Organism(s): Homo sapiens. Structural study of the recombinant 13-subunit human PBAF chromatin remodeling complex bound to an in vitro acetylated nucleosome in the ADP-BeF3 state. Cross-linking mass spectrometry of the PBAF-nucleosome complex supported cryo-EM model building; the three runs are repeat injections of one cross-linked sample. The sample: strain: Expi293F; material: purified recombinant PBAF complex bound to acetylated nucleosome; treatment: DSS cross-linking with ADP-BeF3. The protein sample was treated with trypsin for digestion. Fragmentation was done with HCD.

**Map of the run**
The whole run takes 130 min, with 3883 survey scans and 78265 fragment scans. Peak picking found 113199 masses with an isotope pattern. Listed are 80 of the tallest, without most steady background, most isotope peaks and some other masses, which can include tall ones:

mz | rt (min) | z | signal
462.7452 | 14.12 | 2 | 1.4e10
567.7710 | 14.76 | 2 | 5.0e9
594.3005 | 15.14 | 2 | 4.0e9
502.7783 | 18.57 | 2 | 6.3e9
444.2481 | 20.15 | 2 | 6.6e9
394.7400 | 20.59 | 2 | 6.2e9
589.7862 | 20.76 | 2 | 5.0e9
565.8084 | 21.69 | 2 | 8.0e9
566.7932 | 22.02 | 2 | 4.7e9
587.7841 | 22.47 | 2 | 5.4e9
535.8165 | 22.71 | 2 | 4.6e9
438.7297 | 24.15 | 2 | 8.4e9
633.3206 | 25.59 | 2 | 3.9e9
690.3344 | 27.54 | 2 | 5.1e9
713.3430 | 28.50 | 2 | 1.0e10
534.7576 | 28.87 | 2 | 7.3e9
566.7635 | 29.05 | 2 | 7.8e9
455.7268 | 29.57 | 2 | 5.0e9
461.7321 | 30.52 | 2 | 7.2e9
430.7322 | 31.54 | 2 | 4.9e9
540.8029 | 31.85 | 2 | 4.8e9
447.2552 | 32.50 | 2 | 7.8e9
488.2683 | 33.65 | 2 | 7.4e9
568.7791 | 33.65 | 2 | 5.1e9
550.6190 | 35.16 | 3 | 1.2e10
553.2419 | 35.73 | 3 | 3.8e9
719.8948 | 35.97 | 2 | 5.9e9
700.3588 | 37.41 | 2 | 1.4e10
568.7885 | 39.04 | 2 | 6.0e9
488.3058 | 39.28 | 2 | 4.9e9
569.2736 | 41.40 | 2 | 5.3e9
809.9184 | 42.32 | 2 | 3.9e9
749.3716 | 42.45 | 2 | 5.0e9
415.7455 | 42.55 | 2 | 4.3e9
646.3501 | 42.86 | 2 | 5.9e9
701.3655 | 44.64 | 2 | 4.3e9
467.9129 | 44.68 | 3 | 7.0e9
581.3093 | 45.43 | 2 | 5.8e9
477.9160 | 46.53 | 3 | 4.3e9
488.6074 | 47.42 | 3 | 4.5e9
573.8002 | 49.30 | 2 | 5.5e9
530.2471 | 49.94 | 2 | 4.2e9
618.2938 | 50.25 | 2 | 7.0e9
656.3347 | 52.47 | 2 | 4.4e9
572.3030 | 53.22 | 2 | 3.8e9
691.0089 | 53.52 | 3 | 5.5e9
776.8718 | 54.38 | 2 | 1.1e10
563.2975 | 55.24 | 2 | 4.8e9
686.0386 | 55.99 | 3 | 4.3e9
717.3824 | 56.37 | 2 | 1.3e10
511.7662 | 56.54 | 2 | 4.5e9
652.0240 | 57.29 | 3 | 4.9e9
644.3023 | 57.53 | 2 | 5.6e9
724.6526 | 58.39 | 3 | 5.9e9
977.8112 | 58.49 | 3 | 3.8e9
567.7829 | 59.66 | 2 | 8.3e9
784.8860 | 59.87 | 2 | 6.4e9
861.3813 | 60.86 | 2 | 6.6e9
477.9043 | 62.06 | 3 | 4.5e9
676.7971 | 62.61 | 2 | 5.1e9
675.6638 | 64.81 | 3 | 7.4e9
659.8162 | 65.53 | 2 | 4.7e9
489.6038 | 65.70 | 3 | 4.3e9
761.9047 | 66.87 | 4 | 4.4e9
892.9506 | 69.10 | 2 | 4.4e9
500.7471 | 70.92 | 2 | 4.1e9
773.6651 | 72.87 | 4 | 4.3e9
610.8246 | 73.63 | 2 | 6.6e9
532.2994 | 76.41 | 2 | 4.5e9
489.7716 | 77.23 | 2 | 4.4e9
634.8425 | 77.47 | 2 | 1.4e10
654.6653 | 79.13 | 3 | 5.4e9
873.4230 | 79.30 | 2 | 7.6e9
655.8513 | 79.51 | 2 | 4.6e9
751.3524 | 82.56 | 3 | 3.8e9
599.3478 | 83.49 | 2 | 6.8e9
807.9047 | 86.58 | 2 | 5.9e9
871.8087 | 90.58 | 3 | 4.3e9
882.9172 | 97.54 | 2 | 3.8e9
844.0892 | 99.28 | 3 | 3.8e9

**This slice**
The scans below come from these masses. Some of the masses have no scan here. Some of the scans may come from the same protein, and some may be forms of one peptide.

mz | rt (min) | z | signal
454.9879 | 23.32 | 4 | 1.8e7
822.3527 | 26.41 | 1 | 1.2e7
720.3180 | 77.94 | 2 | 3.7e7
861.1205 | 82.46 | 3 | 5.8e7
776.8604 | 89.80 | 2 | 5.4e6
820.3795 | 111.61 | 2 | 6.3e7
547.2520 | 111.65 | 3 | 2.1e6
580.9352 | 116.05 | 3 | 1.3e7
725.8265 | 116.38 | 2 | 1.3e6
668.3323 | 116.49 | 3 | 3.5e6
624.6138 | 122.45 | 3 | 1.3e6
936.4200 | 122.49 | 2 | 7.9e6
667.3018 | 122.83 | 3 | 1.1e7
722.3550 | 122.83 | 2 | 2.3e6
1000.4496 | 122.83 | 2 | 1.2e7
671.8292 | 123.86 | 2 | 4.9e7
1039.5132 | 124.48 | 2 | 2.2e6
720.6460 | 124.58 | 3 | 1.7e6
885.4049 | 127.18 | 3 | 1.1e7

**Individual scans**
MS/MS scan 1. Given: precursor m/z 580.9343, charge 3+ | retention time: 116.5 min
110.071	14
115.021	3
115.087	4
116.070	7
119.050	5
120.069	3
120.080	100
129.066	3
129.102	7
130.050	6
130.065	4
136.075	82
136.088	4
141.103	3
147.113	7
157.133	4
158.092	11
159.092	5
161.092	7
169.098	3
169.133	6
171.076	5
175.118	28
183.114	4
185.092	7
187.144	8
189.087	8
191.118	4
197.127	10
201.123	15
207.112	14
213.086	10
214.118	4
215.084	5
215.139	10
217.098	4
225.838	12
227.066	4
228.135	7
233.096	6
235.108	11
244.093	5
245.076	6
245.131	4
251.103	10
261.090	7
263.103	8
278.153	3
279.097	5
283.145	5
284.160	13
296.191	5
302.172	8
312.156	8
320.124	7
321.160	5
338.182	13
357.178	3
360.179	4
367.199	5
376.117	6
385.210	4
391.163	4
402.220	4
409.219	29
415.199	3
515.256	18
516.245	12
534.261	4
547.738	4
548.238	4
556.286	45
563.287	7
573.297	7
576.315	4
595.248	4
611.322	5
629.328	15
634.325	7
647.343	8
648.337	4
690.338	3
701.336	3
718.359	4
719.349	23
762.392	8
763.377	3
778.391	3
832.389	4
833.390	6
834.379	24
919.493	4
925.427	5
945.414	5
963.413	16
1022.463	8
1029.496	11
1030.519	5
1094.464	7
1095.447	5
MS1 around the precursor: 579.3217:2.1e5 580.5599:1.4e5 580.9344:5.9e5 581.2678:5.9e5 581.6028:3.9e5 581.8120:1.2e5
Rank 1: TSLMTIMEDYFAYR (0.99)
From: SWI/SNF-related matrix-associated actin-dependent regulator of chromatin subfamily A member 4 (SMARCA4, P51532)
Marked peaks: 120.080 imm(F) | 136.075 imm(Y) | 158.092 y1-17 | 161.092 a2 | 171.076 b2-18 | 175.118 y1 | 183.114 internal-SL-18 | 187.144 internal-TI-28 | 189.087 b2 | 197.127 internal-TI-18 | 201.123 internal-SL | 207.112 internal-AY-28 | 215.084 internal-MT-18 | 215.139 internal-TI | 227.066 internal-ED-18 | 233.096 internal-MT | 235.108 internal-AY | 245.076 internal-ED | 245.131 internal-LM | 251.103 internal-DY-28 | 261.090 internal-ME | 279.097 internal-DY | 284.160 b3-18 | 302.172 b3 | 321.160 y2-17 | 338.182 y2 | 360.179 y5^2 | 376.117 internal-MED | 409.219 y3 | 415.199 b4-18 | 516.245 b5-18 | 534.261 b5 | 547.738 y8^2 | 548.238 y8^2+i | 556.286 y4 | 629.328 b6-18 | 647.343 b6 | 719.349 y5 | 778.391 b7 | 834.379 y6 | 945.414 y7-18 | 963.413 y7 | 1022.463 b9 | 1094.464 y8

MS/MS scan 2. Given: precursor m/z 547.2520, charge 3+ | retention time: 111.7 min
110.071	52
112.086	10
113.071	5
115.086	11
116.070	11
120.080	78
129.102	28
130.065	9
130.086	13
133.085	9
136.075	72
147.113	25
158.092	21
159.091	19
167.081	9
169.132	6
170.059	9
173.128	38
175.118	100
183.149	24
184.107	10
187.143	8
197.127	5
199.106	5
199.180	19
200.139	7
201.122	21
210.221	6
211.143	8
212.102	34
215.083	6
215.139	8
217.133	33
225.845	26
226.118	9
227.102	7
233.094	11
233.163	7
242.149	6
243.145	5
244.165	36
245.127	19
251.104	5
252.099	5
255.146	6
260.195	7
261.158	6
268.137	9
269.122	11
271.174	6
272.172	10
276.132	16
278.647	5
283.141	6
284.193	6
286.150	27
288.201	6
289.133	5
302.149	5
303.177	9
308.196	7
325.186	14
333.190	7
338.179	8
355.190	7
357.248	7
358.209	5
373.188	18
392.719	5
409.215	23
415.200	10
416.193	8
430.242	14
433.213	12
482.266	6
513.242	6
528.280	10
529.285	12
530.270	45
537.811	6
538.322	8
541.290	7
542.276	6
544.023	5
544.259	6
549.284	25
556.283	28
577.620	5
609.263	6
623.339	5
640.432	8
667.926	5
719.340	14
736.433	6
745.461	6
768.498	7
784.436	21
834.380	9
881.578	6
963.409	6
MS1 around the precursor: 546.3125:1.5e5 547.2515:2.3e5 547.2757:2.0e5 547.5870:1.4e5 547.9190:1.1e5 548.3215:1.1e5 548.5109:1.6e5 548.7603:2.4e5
Relative to scan 1, the neutral mass is about 101.05 Da lighter. Recurring here: that scan's y1, y2, y3, y4, y5, y6 and y7. Shifted by that mass: that scan's b3 to 201.122 (b2 here), b5 to 433.213 (b4 here).
Rank 1: SLMTIMEDYFAYR (0.99)
From: SWI/SNF-related matrix-associated actin-dependent regulator of chromatin subfamily A member 4 (SMARCA4, P51532)
Marked peaks: 112.086 imm(R-17) | 120.080 imm(F) | 136.075 imm(Y) | 158.092 y1-17 | 173.128 a2 | 175.118 y1 | 201.122 b2 | 278.647 y4^2 | 338.179 y2 | 409.215 y3 | 415.200 b4-18 | 433.213 b4 | 528.280 b5-18 | 556.283 y4 | 719.340 y5 | 834.380 y6 | 963.409 y7

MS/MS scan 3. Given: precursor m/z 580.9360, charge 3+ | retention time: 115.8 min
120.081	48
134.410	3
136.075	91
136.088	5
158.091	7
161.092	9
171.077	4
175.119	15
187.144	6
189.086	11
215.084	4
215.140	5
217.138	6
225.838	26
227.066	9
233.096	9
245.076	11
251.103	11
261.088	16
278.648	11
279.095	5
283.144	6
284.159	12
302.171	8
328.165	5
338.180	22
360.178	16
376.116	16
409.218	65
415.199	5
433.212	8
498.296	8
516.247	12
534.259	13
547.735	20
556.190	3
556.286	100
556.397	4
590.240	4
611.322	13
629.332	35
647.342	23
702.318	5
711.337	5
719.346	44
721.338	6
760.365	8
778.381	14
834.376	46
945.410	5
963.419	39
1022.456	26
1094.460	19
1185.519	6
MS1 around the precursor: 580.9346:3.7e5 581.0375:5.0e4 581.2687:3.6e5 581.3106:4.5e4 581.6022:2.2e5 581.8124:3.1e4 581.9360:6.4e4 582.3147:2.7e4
The same precursor as scan 1. Shared peaks include that scan's y3, y4, y5, y5^2, y6, y7, y8 and y8^2.
Rank 1: TSLMTIMEDYFAYR (0.99)
From: SWI/SNF-related matrix-associated actin-dependent regulator of chromatin subfamily A member 4 (SMARCA4, P51532)
Marked peaks: 120.081 imm(F) | 136.075 imm(Y) | 158.091 y1-17 | 161.092 a2 | 171.077 b2-18 | 175.119 y1 | 187.144 internal-TI-28 | 189.086 b2 | 215.084 internal-MT-18 | 215.140 internal-TI | 227.066 internal-ED-18 | 233.096 internal-MT | 245.076 internal-ED | 251.103 internal-DY-28 | 261.088 internal-ME | 278.648 y4^2 | 279.095 internal-DY | 284.159 b3-18 | 302.171 b3 | 338.180 y2 | 360.178 y5^2 | 376.116 internal-MED | 409.218 y3 | 415.199 b4-18 | 433.212 b4 | 516.247 b5-18 | 534.259 b5 | 547.735 y8^2 | 556.286 y4 | 629.332 b6-18 | 647.342 b6 | 702.318 y5-17 | 719.346 y5 | 760.365 b7-18 | 778.381 b7 | 834.376 y6 | 945.410 y7-18 | 963.419 y7 | 1022.456 b9 | 1094.460 y8 | 1185.519 b10

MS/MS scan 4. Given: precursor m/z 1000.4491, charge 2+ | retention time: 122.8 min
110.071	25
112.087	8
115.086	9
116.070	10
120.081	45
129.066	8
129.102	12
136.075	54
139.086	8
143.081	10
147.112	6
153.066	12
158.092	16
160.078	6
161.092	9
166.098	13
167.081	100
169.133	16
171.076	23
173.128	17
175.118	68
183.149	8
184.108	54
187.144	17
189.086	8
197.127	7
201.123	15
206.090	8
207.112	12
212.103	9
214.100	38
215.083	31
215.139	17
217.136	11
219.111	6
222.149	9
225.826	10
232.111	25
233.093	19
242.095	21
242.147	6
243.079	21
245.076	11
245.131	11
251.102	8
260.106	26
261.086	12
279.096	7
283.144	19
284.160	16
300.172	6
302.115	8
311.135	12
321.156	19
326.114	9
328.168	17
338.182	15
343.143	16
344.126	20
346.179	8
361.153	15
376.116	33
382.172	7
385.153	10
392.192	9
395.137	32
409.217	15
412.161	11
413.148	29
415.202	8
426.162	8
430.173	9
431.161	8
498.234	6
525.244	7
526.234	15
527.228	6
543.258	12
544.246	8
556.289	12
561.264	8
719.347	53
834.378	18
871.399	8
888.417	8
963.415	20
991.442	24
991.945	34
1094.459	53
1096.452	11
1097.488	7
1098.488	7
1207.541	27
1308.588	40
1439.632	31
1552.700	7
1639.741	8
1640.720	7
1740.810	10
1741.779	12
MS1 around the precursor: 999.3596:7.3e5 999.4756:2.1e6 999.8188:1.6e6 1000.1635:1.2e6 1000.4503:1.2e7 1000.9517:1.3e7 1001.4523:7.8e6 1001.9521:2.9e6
Compared with scan 3, the neutral mass is about 259.10 Da heavier. Shared peaks include that scan's y1, y2, y3, y4, y5, y6, y7 and y8. Shifted by that mass: scan 3's b3 to 561.264 (b5 here).
Rank 1: QMTSLMTIMEDYFAYR (0.99)
From: SWI/SNF-related matrix-associated actin-dependent regulator of chromatin subfamily A member 4 (SMARCA4, P51532)
Marked peaks: 112.087 imm(R-17) | 120.081 imm(F) | 136.075 imm(Y) | 158.092 y1-17 | 161.092 internal-TS-28 | 171.076 internal-TS-18 | 173.128 internal-SL-28 | 175.118 y1 | 187.144 internal-TI-28 | 189.086 internal-TS | 197.127 internal-TI-18 | 201.123 internal-SL | 215.083 internal-MT-18 | 215.139 internal-TI | 217.136 internal-LM-28 | 219.111 internal-FA | 232.111 a2 | 233.093 internal-MT | 242.095 b2-18 | 243.079 b2-17 | 245.076 internal-ED | 245.131 internal-LM | 251.102 internal-DY-28 | 260.106 b2 | 279.096 internal-DY | 283.144 internal-YF-28 | 311.135 internal-YF | 321.156 y2-17 | 328.168 internal-LMT-18 | 338.182 y2 | 343.143 b3-18 | 344.126 b3-17 | 346.179 internal-LMT | 361.153 b3 | 376.116 internal-MED | 382.172 internal-YFA | 392.192 y3-17 | 409.217 y3 | 426.162 internal-DYF | 430.173 b4-18 | 431.161 b4-17 | 543.258 b5-18 | 544.246 b5-17 | 556.289 y4 | 561.264 b5 | 719.347 y5 | 834.378 y6 | 888.417 b8-18 | 963.415 y7 | 991.442 precursor-18^2 | 991.945 precursor-17^2 | 1094.459 y8 | 1207.541 y9 | 1308.588 y10 | 1439.632 y11 | 1552.700 y12 | 1639.741 y13 | 1740.810 y14

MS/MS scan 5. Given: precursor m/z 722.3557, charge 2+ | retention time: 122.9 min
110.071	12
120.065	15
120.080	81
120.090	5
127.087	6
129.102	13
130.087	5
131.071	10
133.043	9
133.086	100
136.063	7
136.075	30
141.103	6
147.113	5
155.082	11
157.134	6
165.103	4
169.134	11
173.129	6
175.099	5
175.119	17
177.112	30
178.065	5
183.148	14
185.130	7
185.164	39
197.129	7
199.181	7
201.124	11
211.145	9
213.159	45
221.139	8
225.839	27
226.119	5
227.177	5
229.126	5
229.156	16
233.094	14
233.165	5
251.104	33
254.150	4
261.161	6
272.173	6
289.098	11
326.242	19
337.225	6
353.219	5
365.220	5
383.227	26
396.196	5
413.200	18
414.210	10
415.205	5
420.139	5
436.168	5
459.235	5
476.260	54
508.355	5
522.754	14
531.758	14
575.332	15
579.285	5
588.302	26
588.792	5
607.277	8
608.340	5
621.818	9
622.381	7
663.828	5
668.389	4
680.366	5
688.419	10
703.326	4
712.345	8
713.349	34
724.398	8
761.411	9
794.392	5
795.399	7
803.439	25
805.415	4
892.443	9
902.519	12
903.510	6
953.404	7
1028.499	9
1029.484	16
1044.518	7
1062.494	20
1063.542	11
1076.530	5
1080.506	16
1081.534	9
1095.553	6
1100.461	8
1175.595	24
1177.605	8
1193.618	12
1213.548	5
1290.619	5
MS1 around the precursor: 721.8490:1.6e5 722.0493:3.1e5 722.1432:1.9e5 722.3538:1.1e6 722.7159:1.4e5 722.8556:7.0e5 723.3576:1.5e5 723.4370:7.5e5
Rank 1: VLLFC[+57.0215]QMTSLMT (0.99)
From: SWI/SNF-related matrix-associated actin-dependent regulator of chromatin subfamily A member 4 (SMARCA4, P51532) (or a close relative)
Marked peaks: 120.065 y1 | 120.080 imm(F) | 133.043 imm(C(cam)) | 185.164 a2 | 213.159 b2 | 233.094 y2-18 | 251.104 y2 | 326.242 b3 | 420.139 internal-C[+57.0215]QM | 713.349 precursor-18^2 | 761.411 b6 | 892.443 b7 | 953.404 y8-18 | 1062.494 b9-18 | 1080.506 b9 | 1100.461 y9-18 | 1175.595 b10-18 | 1193.618 b10 | 1213.548 y10-18

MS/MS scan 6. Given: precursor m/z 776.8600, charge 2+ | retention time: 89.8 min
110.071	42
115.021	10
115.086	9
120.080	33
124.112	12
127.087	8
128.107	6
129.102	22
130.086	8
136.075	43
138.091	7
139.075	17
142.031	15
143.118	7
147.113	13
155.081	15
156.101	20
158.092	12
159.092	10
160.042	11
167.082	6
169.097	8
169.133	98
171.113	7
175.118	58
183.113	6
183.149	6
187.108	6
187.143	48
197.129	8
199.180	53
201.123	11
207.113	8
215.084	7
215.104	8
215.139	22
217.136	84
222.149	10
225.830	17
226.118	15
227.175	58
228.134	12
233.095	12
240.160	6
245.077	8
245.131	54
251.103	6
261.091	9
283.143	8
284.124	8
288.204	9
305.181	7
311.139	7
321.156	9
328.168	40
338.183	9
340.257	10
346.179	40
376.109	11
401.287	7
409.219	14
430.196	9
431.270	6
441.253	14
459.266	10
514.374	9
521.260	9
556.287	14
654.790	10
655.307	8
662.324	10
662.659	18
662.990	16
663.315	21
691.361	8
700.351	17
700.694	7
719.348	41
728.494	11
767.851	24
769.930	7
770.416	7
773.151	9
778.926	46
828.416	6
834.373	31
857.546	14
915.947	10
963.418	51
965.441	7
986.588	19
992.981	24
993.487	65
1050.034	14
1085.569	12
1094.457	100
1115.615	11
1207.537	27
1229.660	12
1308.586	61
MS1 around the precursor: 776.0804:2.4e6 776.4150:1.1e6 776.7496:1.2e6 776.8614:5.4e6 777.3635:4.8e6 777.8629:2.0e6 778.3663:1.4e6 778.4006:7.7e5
Relative to scan 2, the neutral mass is about 87.03 Da lighter. Recurring here: that scan's y1, y2, y3, y4 and y7. Shifted by that mass: that scan's b4 to 346.179 (b3 here).
Rank 1: LMTIMEDYFAYR (0.99)
From: SWI/SNF-related matrix-associated actin-dependent regulator of chromatin subfamily A member 4 (SMARCA4, P51532)
Marked peaks: 120.080 imm(F) | 136.075 imm(Y) | 158.092 y1-17 | 175.118 y1 | 187.143 internal-TI-28 | 197.129 internal-TI-18 | 215.084 internal-MT-18 | 215.139 internal-TI | 217.136 a2 | 233.095 internal-MT | 245.077 internal-ED | 245.131 b2 | 261.091 internal-ME | 283.143 internal-YF-28 | 311.139 internal-YF | 321.156 y2-17 | 328.168 b3-18 | 338.183 y2 | 346.179 b3 | 409.219 y3 | 431.270 a4 | 441.253 b4-18 | 459.266 b4 | 556.287 y4 | 654.790 y10^2 | 719.348 b6 | 767.851 precursor-18^2 | 834.373 b7 | 963.418 y7 | 1094.457 y8 | 1207.537 y9 | 1308.586 y10

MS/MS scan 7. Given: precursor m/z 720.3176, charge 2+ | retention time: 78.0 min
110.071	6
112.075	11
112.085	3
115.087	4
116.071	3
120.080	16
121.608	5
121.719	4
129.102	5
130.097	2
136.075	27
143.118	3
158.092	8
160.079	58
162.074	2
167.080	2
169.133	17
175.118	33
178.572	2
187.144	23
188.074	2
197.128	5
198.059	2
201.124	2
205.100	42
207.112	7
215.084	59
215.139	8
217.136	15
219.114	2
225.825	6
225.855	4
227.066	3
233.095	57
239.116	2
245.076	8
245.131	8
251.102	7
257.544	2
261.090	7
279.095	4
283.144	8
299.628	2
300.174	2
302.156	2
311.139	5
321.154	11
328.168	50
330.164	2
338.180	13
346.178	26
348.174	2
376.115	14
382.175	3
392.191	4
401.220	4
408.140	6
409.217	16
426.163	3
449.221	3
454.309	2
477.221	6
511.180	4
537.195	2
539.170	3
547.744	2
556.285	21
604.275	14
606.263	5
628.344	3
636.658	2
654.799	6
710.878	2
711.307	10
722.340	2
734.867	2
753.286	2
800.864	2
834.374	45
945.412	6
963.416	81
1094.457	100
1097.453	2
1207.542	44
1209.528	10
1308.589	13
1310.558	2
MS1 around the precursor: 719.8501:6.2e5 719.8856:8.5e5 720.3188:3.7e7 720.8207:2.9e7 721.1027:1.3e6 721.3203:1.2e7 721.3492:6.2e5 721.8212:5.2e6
Against scan 6, the neutral mass is about 113.08 Da lighter. Recurring here: that scan's y2, y3, y4, y7, y8, y9, y10 and y10^2. Shifted by that mass: scan 6's b3 to 233.095 (b2 here), b4 to 346.178 (b3 here), b6 to 606.263 (b5 here).
Rank 1: MTIMEDYFAYR (0.99)
From: SWI/SNF-related matrix-associated actin-dependent regulator of chromatin subfamily A member 4 (SMARCA4, P51532)
Marked peaks: 112.085 imm(R-17) | 120.080 imm(F) | 136.075 imm(Y) | 158.092 y1-17 | 175.118 y1 | 187.144 internal-TI-28 | 197.128 internal-TI-18 | 205.100 a2 | 215.084 b2-18 | 215.139 internal-TI | 217.136 internal-IM-28 | 219.114 internal-FA | 227.066 internal-ED-18 | 233.095 b2 | 245.076 internal-ED | 245.131 internal-IM | 251.102 internal-DY-28 | 261.090 internal-ME | 279.095 internal-DY | 283.144 internal-YF-28 | 311.139 internal-YF | 321.154 y2-17 | 328.168 b3-18 | 338.180 y2 | 346.178 b3 | 376.115 internal-MED | 382.175 internal-YFA | 392.191 y3-17 | 408.140 internal-EDY | 409.217 y3 | 426.163 internal-DYF | 449.221 a4 | 477.221 b4 | 556.285 y4 | 604.275 y9^2 | 606.263 b5 | 654.799 y10^2 | 711.307 precursor-18^2 | 834.374 y6 | 945.412 y7-18 | 963.416 y7 | 1094.457 y8 | 1207.542 y9 | 1308.589 y10

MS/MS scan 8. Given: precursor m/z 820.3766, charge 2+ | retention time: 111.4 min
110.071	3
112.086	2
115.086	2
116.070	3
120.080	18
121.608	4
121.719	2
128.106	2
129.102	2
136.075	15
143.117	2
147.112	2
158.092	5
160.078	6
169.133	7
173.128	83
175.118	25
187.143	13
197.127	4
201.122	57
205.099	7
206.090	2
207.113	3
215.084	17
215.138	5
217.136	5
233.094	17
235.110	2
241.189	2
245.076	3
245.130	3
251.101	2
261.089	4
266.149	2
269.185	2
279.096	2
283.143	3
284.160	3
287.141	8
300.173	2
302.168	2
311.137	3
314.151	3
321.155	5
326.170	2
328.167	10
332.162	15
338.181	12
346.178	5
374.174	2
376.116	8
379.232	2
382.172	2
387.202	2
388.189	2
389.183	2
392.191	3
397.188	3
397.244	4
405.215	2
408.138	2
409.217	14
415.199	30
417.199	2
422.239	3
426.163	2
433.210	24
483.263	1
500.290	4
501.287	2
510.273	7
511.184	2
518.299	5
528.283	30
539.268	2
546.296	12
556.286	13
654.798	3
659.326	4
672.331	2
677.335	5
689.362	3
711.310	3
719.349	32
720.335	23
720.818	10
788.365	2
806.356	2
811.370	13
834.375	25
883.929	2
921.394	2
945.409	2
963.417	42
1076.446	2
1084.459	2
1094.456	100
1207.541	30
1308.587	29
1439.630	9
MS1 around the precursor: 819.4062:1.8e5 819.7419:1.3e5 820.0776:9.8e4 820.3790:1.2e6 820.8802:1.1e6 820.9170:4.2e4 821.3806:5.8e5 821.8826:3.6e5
The same neutral mass as scan 2, at another charge and at about the same time. The peaks in common include scan 2's b4, y1, y2, y3, y4, y5, y6 and y7.
Rank 1: SLMTIMEDYFAYR (0.99)
From: SWI/SNF-related matrix-associated actin-dependent regulator of chromatin subfamily A member 4 (SMARCA4, P51532)
Marked peaks: 112.086 imm(R-17) | 120.080 imm(F) | 136.075 imm(Y) | 158.092 y1-17 | 173.128 a2 | 175.118 y1 | 187.143 internal-TI-28 | 197.127 internal-TI-18 | 201.122 b2 | 205.099 internal-MT-28 | 215.084 internal-MT-18 | 215.138 internal-TI | 217.136 internal-LM-28 | 233.094 internal-MT | 245.076 internal-ED | 245.130 internal-LM | 251.101 internal-DY-28 | 261.089 internal-ME | 279.096 internal-DY | 283.143 internal-YF-28 | 311.137 internal-YF | 314.151 b3-18 | 321.155 y2-17 | 328.167 internal-LMT-18 | 332.162 b3 | 338.181 y2 | 346.178 internal-LMT | 374.174 internal-IME | 376.116 internal-MED | 382.172 internal-YFA | 392.191 y3-17 | 405.215 a4 | 408.138 internal-EDY | 409.217 y3 | 415.199 b4-18 | 426.163 internal-DYF | 433.210 b4 | 518.299 a5 | 528.283 b5-18 | 546.296 b5 | 556.286 y4 | 654.798 y10^2 | 659.326 b6-18 | 677.335 b6 | 711.310 y11-18^2 | 719.349 y5 | 788.365 b7-18 | 811.370 precursor-18^2 | 834.375 y6 | 921.394 b8 | 945.409 y7-18 | 963.417 y7 | 1076.446 y8-18 | 1084.459 b9 | 1094.456 y8 | 1207.541 y9 | 1308.587 y10 | 1439.630 y11

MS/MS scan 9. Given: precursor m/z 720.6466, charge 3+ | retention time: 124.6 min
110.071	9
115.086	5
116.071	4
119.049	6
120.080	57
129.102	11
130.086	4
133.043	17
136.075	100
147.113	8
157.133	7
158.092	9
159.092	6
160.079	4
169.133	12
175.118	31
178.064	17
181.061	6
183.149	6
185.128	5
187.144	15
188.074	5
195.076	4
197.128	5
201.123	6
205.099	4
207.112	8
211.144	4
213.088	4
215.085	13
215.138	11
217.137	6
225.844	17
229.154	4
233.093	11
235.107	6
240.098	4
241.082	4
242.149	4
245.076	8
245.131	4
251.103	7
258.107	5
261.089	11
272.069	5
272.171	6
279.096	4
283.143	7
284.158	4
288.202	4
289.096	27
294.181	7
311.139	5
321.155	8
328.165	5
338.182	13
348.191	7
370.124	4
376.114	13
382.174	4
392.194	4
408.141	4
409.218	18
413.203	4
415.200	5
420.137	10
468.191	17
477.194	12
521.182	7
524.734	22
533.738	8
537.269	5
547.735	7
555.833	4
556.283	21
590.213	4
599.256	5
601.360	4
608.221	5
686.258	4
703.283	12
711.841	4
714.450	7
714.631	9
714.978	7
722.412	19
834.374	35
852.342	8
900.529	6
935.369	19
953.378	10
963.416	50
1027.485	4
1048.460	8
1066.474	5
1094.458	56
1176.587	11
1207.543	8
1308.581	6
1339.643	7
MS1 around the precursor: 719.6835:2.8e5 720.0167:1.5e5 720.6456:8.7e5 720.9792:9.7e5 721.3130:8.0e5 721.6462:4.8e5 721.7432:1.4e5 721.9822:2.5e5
Compared with scan 4, the neutral mass is about 160.03 Da heavier. The peaks in common include scan 4's y2, y3, y4, y6, y7, y8, y9 and y10. Shifted by that mass: that scan's b2 to 420.137 (b3 here), b3 to 521.182 (b4 here).
Rank 1: C[+57.0215]QMTSLMTIMEDYFAYR (0.99)
From: SWI/SNF-related matrix-associated actin-dependent regulator of chromatin subfamily A member 4 (SMARCA4, P51532)
Marked peaks: 120.080 imm(F) | 133.043 a1 | 136.075 imm(Y) | 158.092 y1-17 | 175.118 y1 | 187.144 internal-TI-28 | 197.128 internal-TI-18 | 201.123 internal-SL | 205.099 internal-MT-28 | 207.112 internal-AY-28 | 215.085 internal-MT-18 | 215.138 internal-TI | 217.137 internal-LM-28 | 233.093 internal-MT | 235.107 internal-AY | 245.076 internal-ED | 245.131 internal-LM | 251.103 internal-DY-28 | 261.089 internal-ME | 272.069 b2-17 | 279.096 internal-DY | 283.143 internal-YF-28 | 289.096 b2 | 311.139 internal-YF | 321.155 y2-17 | 338.182 y2 | 376.114 internal-MED | 382.174 internal-YFA | 392.194 y3-17 | 408.141 internal-EDY | 409.218 y3 | 420.137 b3 | 521.182 b4 | 547.735 y8^2 | 556.283 y4 | 590.213 b5-18 | 608.221 b5 | 703.283 b6-18 | 714.631 precursor-18^3 | 714.978 precursor-17^3 | 834.374 y6 | 852.342 b7 | 935.369 b8-18 | 953.378 b8 | 963.416 y7 | 1048.460 b9-18 | 1066.474 b9 | 1094.458 y8 | 1207.543 y9 | 1308.581 y10

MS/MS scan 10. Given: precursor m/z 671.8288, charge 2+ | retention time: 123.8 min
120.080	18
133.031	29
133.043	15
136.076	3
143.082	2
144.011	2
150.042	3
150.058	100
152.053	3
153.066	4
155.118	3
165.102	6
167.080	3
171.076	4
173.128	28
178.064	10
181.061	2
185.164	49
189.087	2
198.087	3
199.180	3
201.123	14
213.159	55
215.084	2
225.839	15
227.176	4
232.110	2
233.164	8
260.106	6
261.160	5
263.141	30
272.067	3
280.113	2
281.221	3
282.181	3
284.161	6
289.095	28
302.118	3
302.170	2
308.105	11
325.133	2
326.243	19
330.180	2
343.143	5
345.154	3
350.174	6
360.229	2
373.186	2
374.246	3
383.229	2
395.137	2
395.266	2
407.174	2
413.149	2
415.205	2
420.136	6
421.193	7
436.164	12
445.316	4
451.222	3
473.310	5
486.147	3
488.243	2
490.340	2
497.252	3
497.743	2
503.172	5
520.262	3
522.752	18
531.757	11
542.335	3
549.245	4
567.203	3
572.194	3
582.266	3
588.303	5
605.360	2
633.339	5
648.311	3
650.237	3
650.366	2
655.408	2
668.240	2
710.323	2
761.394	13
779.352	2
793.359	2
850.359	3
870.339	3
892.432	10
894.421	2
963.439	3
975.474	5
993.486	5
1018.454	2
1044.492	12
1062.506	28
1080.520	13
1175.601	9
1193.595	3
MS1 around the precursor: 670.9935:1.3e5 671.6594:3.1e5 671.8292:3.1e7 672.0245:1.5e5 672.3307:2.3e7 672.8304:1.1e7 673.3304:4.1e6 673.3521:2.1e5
Against scan 5, the neutral mass is about 101.05 Da lighter. Shared peaks include scan 5's b2, b3, b6, b7, b9 and b10.
Rank 1: VLLFC[+57.0215]QMTSLM (0.99)
From: SWI/SNF-related matrix-associated actin-dependent regulator of chromatin subfamily A member 4 (SMARCA4, P51532) (or a close relative)
Marked peaks: 120.080 imm(F) | 133.043 imm(C(cam)) | 150.058 y1 | 171.076 internal-TS-18 | 173.128 internal-SL-28 | 185.164 a2 | 189.087 internal-TS | 199.180 internal-LL-28 | 201.123 internal-SL | 213.159 b2 | 227.176 internal-LL | 232.110 internal-QM-28 | 233.164 internal-LF-28 | 260.106 internal-QM | 261.160 internal-LF | 263.141 y2 | 280.113 internal-FC[+57.0215]-28 | 284.161 internal-TSL-18 | 289.095 internal-C[+57.0215]Q | 302.170 internal-TSL | 308.105 internal-FC[+57.0215] | 326.243 b3 | 350.174 y3 | 374.246 internal-LLF | 420.136 internal-C[+57.0215]QM | 436.164 internal-FC[+57.0215]Q | 445.316 a4 | 451.222 y4 | 473.310 b4 | 549.245 internal-LFC[+57.0215]Q | 567.203 internal-FC[+57.0215]QM | 582.266 y5 | 633.339 b5 | 710.323 y6 | 761.394 b6 | 870.339 y7 | 892.432 b7 | 975.474 b8-18 | 993.486 b8 | 1062.506 b9-18 | 1080.520 b9 | 1175.601 b10-18 | 1193.595 b10

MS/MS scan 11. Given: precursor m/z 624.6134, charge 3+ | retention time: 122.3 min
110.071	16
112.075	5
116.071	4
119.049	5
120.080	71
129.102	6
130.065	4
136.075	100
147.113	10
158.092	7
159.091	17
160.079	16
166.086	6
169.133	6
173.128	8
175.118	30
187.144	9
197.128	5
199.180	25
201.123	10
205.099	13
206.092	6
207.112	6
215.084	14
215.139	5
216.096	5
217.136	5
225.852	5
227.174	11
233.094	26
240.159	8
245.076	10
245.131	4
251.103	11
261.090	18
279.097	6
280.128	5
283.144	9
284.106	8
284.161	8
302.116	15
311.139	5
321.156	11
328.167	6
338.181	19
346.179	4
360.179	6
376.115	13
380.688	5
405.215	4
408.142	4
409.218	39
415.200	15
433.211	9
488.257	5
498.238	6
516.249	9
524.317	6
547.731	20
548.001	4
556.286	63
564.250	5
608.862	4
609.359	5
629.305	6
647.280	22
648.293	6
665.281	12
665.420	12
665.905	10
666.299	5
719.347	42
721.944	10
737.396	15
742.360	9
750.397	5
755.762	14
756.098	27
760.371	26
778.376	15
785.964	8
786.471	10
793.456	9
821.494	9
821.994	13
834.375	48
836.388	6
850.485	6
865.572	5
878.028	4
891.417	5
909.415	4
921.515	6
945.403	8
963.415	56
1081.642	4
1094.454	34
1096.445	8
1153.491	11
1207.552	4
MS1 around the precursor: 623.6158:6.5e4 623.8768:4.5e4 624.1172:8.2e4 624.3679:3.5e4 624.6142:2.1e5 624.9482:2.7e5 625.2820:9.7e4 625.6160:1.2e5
Compared with scan 4, this peptide measures about 128.07 Da lighter. The peaks in common include that scan's y1, y2, y3, y4, y5, y6, y7 and y8. Moved by the same mass: scan 4's b3 to 233.094 (b2 here).
Rank 1: MTSLMTIMEDYFAYR (0.99)
From: SWI/SNF-related matrix-associated actin-dependent regulator of chromatin subfamily A member 4 (SMARCA4, P51532)
Marked peaks: 120.080 imm(F) | 136.075 imm(Y) | 158.092 y1-17 | 173.128 internal-SL-28 | 175.118 y1 | 187.144 internal-TI-28 | 197.128 internal-TI-18 | 201.123 internal-SL | 205.099 a2 | 215.084 b2-18 | 215.139 internal-TI | 217.136 internal-LM-28 | 233.094 b2 | 245.076 internal-ED | 245.131 internal-LM | 251.103 internal-DY-28 | 261.090 internal-ME | 279.097 internal-DY | 283.144 internal-YF-28 | 302.116 b3-18 | 311.139 internal-YF | 321.156 y2-17 | 328.167 internal-LMT-18 | 338.181 y2 | 346.179 internal-LMT | 360.179 y5^2 | 376.115 internal-MED | 405.215 a4 | 409.218 y3 | 415.200 b4-18 | 433.211 b4 | 547.731 y8^2 | 556.286 y4 | 564.250 b5 | 647.280 b6-18 | 719.347 y5 | 760.371 b7-18 | 778.376 b7 | 834.375 y6 | 891.417 b8-18 | 909.415 b8 | 945.403 y7-18 | 963.415 y7 | 1094.454 y8 | 1153.491 b10

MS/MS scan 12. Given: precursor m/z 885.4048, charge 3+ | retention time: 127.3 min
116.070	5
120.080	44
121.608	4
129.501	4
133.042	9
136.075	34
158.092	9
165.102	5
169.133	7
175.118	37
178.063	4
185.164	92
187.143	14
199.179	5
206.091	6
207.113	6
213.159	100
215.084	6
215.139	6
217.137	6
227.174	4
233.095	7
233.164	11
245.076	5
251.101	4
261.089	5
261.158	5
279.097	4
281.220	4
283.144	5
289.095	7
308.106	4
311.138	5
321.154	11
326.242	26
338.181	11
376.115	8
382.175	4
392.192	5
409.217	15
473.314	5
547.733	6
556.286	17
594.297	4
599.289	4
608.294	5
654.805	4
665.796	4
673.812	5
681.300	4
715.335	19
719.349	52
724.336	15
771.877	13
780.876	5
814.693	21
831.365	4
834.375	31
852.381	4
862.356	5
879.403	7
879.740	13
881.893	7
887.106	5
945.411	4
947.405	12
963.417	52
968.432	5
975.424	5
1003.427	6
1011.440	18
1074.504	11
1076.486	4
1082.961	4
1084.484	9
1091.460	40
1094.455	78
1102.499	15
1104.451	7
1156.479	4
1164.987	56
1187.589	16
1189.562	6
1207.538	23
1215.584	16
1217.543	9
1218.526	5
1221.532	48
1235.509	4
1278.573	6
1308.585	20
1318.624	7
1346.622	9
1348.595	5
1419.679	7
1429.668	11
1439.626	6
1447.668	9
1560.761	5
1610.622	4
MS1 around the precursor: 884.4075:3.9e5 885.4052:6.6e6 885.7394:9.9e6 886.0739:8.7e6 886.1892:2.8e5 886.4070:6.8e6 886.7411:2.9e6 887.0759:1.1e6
Rank 1: no confident match

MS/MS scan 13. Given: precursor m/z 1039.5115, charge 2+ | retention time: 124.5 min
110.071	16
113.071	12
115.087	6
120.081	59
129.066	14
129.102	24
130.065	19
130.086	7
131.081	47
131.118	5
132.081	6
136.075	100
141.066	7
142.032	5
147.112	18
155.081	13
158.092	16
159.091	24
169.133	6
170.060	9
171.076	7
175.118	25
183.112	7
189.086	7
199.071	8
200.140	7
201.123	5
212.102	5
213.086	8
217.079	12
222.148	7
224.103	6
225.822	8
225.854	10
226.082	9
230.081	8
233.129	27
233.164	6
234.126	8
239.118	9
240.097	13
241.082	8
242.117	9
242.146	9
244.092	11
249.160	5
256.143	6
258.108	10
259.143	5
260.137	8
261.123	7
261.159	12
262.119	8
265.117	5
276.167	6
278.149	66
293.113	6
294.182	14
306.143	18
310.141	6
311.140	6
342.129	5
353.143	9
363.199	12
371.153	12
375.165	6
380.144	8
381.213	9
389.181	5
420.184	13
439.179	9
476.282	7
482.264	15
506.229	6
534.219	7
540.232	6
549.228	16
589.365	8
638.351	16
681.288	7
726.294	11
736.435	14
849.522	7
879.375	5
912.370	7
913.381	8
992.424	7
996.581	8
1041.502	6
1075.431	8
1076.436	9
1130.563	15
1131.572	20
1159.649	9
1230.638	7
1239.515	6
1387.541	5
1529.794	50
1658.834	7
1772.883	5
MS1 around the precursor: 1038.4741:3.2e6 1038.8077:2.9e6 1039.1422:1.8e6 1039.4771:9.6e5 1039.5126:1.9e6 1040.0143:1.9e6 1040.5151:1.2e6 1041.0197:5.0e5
Rank 1: [+57.0215]-TFNEPGSEYFIFLLSTR (0.75); alternatively none of these (0.25)
From: SWI/SNF-related matrix-associated actin-dependent regulator of chromatin subfamily A member 4 (SMARCA4, P51532), if the peptide is right
Marked peaks: 120.081 imm(F) | 131.081 a1 | 136.075 imm(Y) | 155.081 internal-PG | 158.092 y1-17 | 171.076 internal-ST-18 | 175.118 y1 | 183.112 internal-LS-18 | 189.086 internal-ST | 201.123 internal-LS | 226.082 internal-NE-18 | 233.164 internal-FI-28 | 244.092 internal-NE | 259.143 y2-17 | 261.159 internal-FI | 262.119 internal-FN | 265.117 internal-EY-28 | 276.167 y2 | 278.149 a2 | 293.113 internal-EY | 306.143 b2 | 311.140 internal-YF | 363.199 y3 | 371.153 internal-EPGS | 380.144 internal-SEY | 420.184 b3 | 476.282 y4 | 534.219 internal-PGSEY | 549.228 b4 | 589.365 y5 | 681.288 internal-PGSEYF | 736.435 y6 | 849.522 y7 | 996.581 y8 | 1159.649 y9 | 1529.794 y13 | 1658.834 y14 | 1772.883 y15

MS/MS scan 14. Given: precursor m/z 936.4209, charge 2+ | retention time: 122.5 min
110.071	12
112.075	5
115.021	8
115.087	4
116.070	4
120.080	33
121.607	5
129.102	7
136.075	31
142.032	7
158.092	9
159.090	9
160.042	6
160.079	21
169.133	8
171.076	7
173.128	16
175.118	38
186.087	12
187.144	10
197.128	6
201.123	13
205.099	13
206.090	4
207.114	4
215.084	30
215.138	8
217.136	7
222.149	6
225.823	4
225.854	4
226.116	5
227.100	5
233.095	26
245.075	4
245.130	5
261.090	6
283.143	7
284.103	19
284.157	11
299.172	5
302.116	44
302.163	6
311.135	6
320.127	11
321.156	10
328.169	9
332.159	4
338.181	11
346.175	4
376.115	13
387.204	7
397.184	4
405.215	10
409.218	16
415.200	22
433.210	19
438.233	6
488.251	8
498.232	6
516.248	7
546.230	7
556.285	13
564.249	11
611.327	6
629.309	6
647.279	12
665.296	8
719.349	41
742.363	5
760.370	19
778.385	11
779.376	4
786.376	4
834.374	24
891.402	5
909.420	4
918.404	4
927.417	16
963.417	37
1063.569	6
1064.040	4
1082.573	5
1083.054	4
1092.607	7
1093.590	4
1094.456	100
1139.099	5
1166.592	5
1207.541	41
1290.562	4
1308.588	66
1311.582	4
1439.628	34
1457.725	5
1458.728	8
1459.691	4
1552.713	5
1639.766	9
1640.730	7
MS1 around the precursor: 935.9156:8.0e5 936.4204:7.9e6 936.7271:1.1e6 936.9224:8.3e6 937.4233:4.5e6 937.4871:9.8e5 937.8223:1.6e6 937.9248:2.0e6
Same neutral mass as scan 11, at another charge and at about the same time. The peaks in common include scan 11's y1, y2, y3, y4, y5, y6, y7 and y8.
Rank 1: MTSLMTIMEDYFAYR (0.99)
From: SWI/SNF-related matrix-associated actin-dependent regulator of chromatin subfamily A member 4 (SMARCA4, P51532)
Marked peaks: 120.080 imm(F) | 136.075 imm(Y) | 158.092 y1-17 | 173.128 internal-SL-28 | 175.118 y1 | 187.144 internal-TI-28 | 197.128 internal-TI-18 | 201.123 internal-SL | 205.099 a2 | 215.084 b2-18 | 215.138 internal-TI | 217.136 internal-LM-28 | 233.095 b2 | 245.075 internal-ED | 245.130 internal-LM | 261.090 internal-ME | 283.143 internal-YF-28 | 302.116 b3-18 | 311.135 internal-YF | 320.127 b3 | 321.156 y2-17 | 328.169 internal-LMT-18 | 338.181 y2 | 346.175 internal-LMT | 376.115 internal-MED | 405.215 a4 | 409.218 y3 | 415.200 b4-18 | 433.210 b4 | 556.285 y4 | 564.249 b5 | 665.296 b6 | 719.349 y5 | 760.370 b7-18 | 778.385 b7 | 834.374 y6 | 891.402 b8-18 | 909.420 b8 | 927.417 precursor-18^2 | 963.417 y7 | 1094.456 y8 | 1207.541 y9 | 1308.588 y10 | 1439.628 y11 | 1552.713 y12

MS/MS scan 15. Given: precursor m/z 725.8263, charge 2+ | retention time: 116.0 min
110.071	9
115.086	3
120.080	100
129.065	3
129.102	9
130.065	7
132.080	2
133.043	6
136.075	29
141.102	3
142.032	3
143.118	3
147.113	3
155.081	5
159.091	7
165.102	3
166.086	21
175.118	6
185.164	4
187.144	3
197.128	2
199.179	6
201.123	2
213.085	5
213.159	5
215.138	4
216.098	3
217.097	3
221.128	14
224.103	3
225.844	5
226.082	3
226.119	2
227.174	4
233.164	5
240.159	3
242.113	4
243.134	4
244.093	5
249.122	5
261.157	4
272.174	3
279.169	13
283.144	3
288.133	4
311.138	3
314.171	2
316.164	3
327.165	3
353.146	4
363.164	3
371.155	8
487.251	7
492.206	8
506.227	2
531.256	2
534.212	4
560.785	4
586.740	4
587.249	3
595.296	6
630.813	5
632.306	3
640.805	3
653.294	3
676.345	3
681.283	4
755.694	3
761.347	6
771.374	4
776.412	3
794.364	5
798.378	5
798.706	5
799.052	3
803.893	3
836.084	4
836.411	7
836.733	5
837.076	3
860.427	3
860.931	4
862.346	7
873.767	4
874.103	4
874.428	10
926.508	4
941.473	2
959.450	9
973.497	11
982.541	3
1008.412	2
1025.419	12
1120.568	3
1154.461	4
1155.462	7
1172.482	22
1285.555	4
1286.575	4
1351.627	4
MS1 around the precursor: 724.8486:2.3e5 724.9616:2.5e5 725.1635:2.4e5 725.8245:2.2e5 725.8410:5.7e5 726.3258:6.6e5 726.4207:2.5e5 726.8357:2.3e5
Rank 1: TFNEPGSEYFIF (0.99)
From: SWI/SNF-related matrix-associated actin-dependent regulator of chromatin subfamily A member 4 (SMARCA4, P51532)
Marked peaks: 120.080 imm(F) | 136.075 imm(Y) | 155.081 internal-PG | 166.086 y1 | 216.098 internal-NE-28 | 221.128 a2 | 224.103 internal-PGS-18 | 226.082 internal-NE-18 | 242.113 internal-PGS | 244.093 internal-NE | 249.122 b2 | 261.157 y2-18 | 279.169 y2 | 283.144 internal-YF-28 | 311.138 internal-YF | 363.164 b3 | 371.155 internal-EPGS | 492.206 b4 | 681.283 internal-PGSEYF | 862.346 b8 | 959.450 y8 | 1025.419 b9 | 1154.461 b10-18 | 1155.462 b10-17 | 1172.482 b10 | 1285.555 b11

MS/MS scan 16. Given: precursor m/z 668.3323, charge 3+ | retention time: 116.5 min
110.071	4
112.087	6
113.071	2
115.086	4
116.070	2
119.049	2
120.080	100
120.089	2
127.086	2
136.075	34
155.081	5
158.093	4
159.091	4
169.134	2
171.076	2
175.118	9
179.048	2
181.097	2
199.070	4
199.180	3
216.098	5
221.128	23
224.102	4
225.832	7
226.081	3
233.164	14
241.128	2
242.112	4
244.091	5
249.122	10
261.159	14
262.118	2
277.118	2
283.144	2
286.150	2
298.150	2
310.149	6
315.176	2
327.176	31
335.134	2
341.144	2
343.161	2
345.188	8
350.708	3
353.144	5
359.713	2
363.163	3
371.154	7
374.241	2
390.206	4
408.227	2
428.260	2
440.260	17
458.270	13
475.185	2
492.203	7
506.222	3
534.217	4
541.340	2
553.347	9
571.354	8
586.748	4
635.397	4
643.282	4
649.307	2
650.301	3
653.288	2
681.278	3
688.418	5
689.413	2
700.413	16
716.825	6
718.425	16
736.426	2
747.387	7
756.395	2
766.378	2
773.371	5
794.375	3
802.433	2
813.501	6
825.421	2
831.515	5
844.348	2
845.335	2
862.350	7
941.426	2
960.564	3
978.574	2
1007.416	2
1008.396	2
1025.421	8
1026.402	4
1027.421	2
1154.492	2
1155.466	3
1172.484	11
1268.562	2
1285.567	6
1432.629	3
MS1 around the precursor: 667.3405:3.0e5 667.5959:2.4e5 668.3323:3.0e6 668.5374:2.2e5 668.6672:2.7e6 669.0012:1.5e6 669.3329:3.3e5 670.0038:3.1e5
Compared with scan 15, the neutral mass is about 552.34 Da heavier. Shared peaks include scan 15's b2, b3, b4, b8, b9, b10 and b11. Shifted by that mass: that scan's y1 to 718.425 (y6 here), y2 to 831.515 (y7 here).
Rank 1: TFNEPGSEYFIFLLST[-18.0106]R (0.75); alternatively TFNEPGSEYFIFLLS[-18.0106]TR (0.10)
Too few site-determining ions to place the modification firmly.
From: SWI/SNF-related matrix-associated actin-dependent regulator of chromatin subfamily A member 4 (SMARCA4, P51532)
Marked peaks (top candidate): 112.087 imm(R-17) | 120.080 imm(F) | 127.086 internal-PG-28 | 136.075 imm(Y) | 155.081 internal-PG | 158.093 y1-17 | 171.076 internal-ST[-18.0106] | 175.118 y1 | 216.098 internal-NE-28 | 221.128 a2 | 224.102 internal-PGS-18 | 226.081 internal-NE-18 | 233.164 internal-FI-28 | 241.128 y2-17 | 242.112 internal-PGS | 244.091 internal-NE | 249.122 b2 | 261.159 internal-FI | 262.118 internal-FN | 327.176 y3-18 | 341.144 internal-NEP | 345.188 y3 | 350.708 y6-18^2 | 359.713 y6^2 | 363.163 b3 | 371.154 internal-EPGS | 374.241 internal-IFL | 408.227 internal-FIF | 440.260 y4-18 | 458.270 y4 | 475.185 b4-17 | 492.203 b4 | 534.217 internal-PGSEY | 553.347 y5-18 | 571.354 y5 | 700.413 y6-18 | 718.425 y6 | 747.387 y13-18^2 | 756.395 y13^2 | 813.501 y7-18 | 831.515 y7 | 844.348 b8-18 | 845.335 b8-17 | 862.350 b8 | 960.564 y8-18 | 978.574 y8 | 1007.416 b9-18 | 1008.396 b9-17 | 1025.421 b9 | 1154.492 b10-18 | 1155.466 b10-17 | 1172.484 b10 | 1268.562 b11-17 | 1285.567 b11 | 1432.629 b12

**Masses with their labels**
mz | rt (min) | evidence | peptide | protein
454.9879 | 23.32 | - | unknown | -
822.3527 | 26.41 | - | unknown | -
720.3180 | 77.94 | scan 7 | MTIMEDYFAYR | SMARCA4
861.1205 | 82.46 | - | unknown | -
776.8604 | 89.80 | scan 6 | LMTIMEDYFAYR | SMARCA4
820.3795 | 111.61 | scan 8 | SLMTIMEDYFAYR | SMARCA4
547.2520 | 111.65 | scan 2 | SLMTIMEDYFAYR | SMARCA4
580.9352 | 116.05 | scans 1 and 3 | TSLMTIMEDYFAYR | SMARCA4
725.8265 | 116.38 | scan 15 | TFNEPGSEYFIF | SMARCA4
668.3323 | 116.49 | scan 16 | TFNEPGSEYFIFLLST[-18.0106]R (site uncertain) | SMARCA4
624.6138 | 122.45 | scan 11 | MTSLMTIMEDYFAYR | SMARCA4
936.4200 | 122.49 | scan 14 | MTSLMTIMEDYFAYR | SMARCA4
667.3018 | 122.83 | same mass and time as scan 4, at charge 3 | QMTSLMTIMEDYFAYR | SMARCA4
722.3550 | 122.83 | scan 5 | VLLFC[+57.0215]QMTSLMT | SMARCA4 (or a close relative)
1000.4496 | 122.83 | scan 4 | QMTSLMTIMEDYFAYR | SMARCA4
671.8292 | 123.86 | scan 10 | VLLFC[+57.0215]QMTSLM | SMARCA4 (or a close relative)
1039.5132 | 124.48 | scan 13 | [+57.0215]-TFNEPGSEYFIFLLSTR (uncertain) | SMARCA4, if the peptide is right
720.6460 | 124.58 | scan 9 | C[+57.0215]QMTSLMTIMEDYFAYR | SMARCA4
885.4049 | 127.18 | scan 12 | unknown | -

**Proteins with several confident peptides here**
- Scans 1, 2, 3, 4, 5, 6, 7, 8, 9, 10, 11, 14, 15 and 16: 11 peptides of SWI/SNF-related matrix-associated actin-dependent regulator of chromatin subfamily A member 4 (SMARCA4, P51532). These scans cover residues 1099-1119 and 1141-1157 of its 1647 residues. 2 of the peptides could also come from a close relative. Scan 13 may belong here too.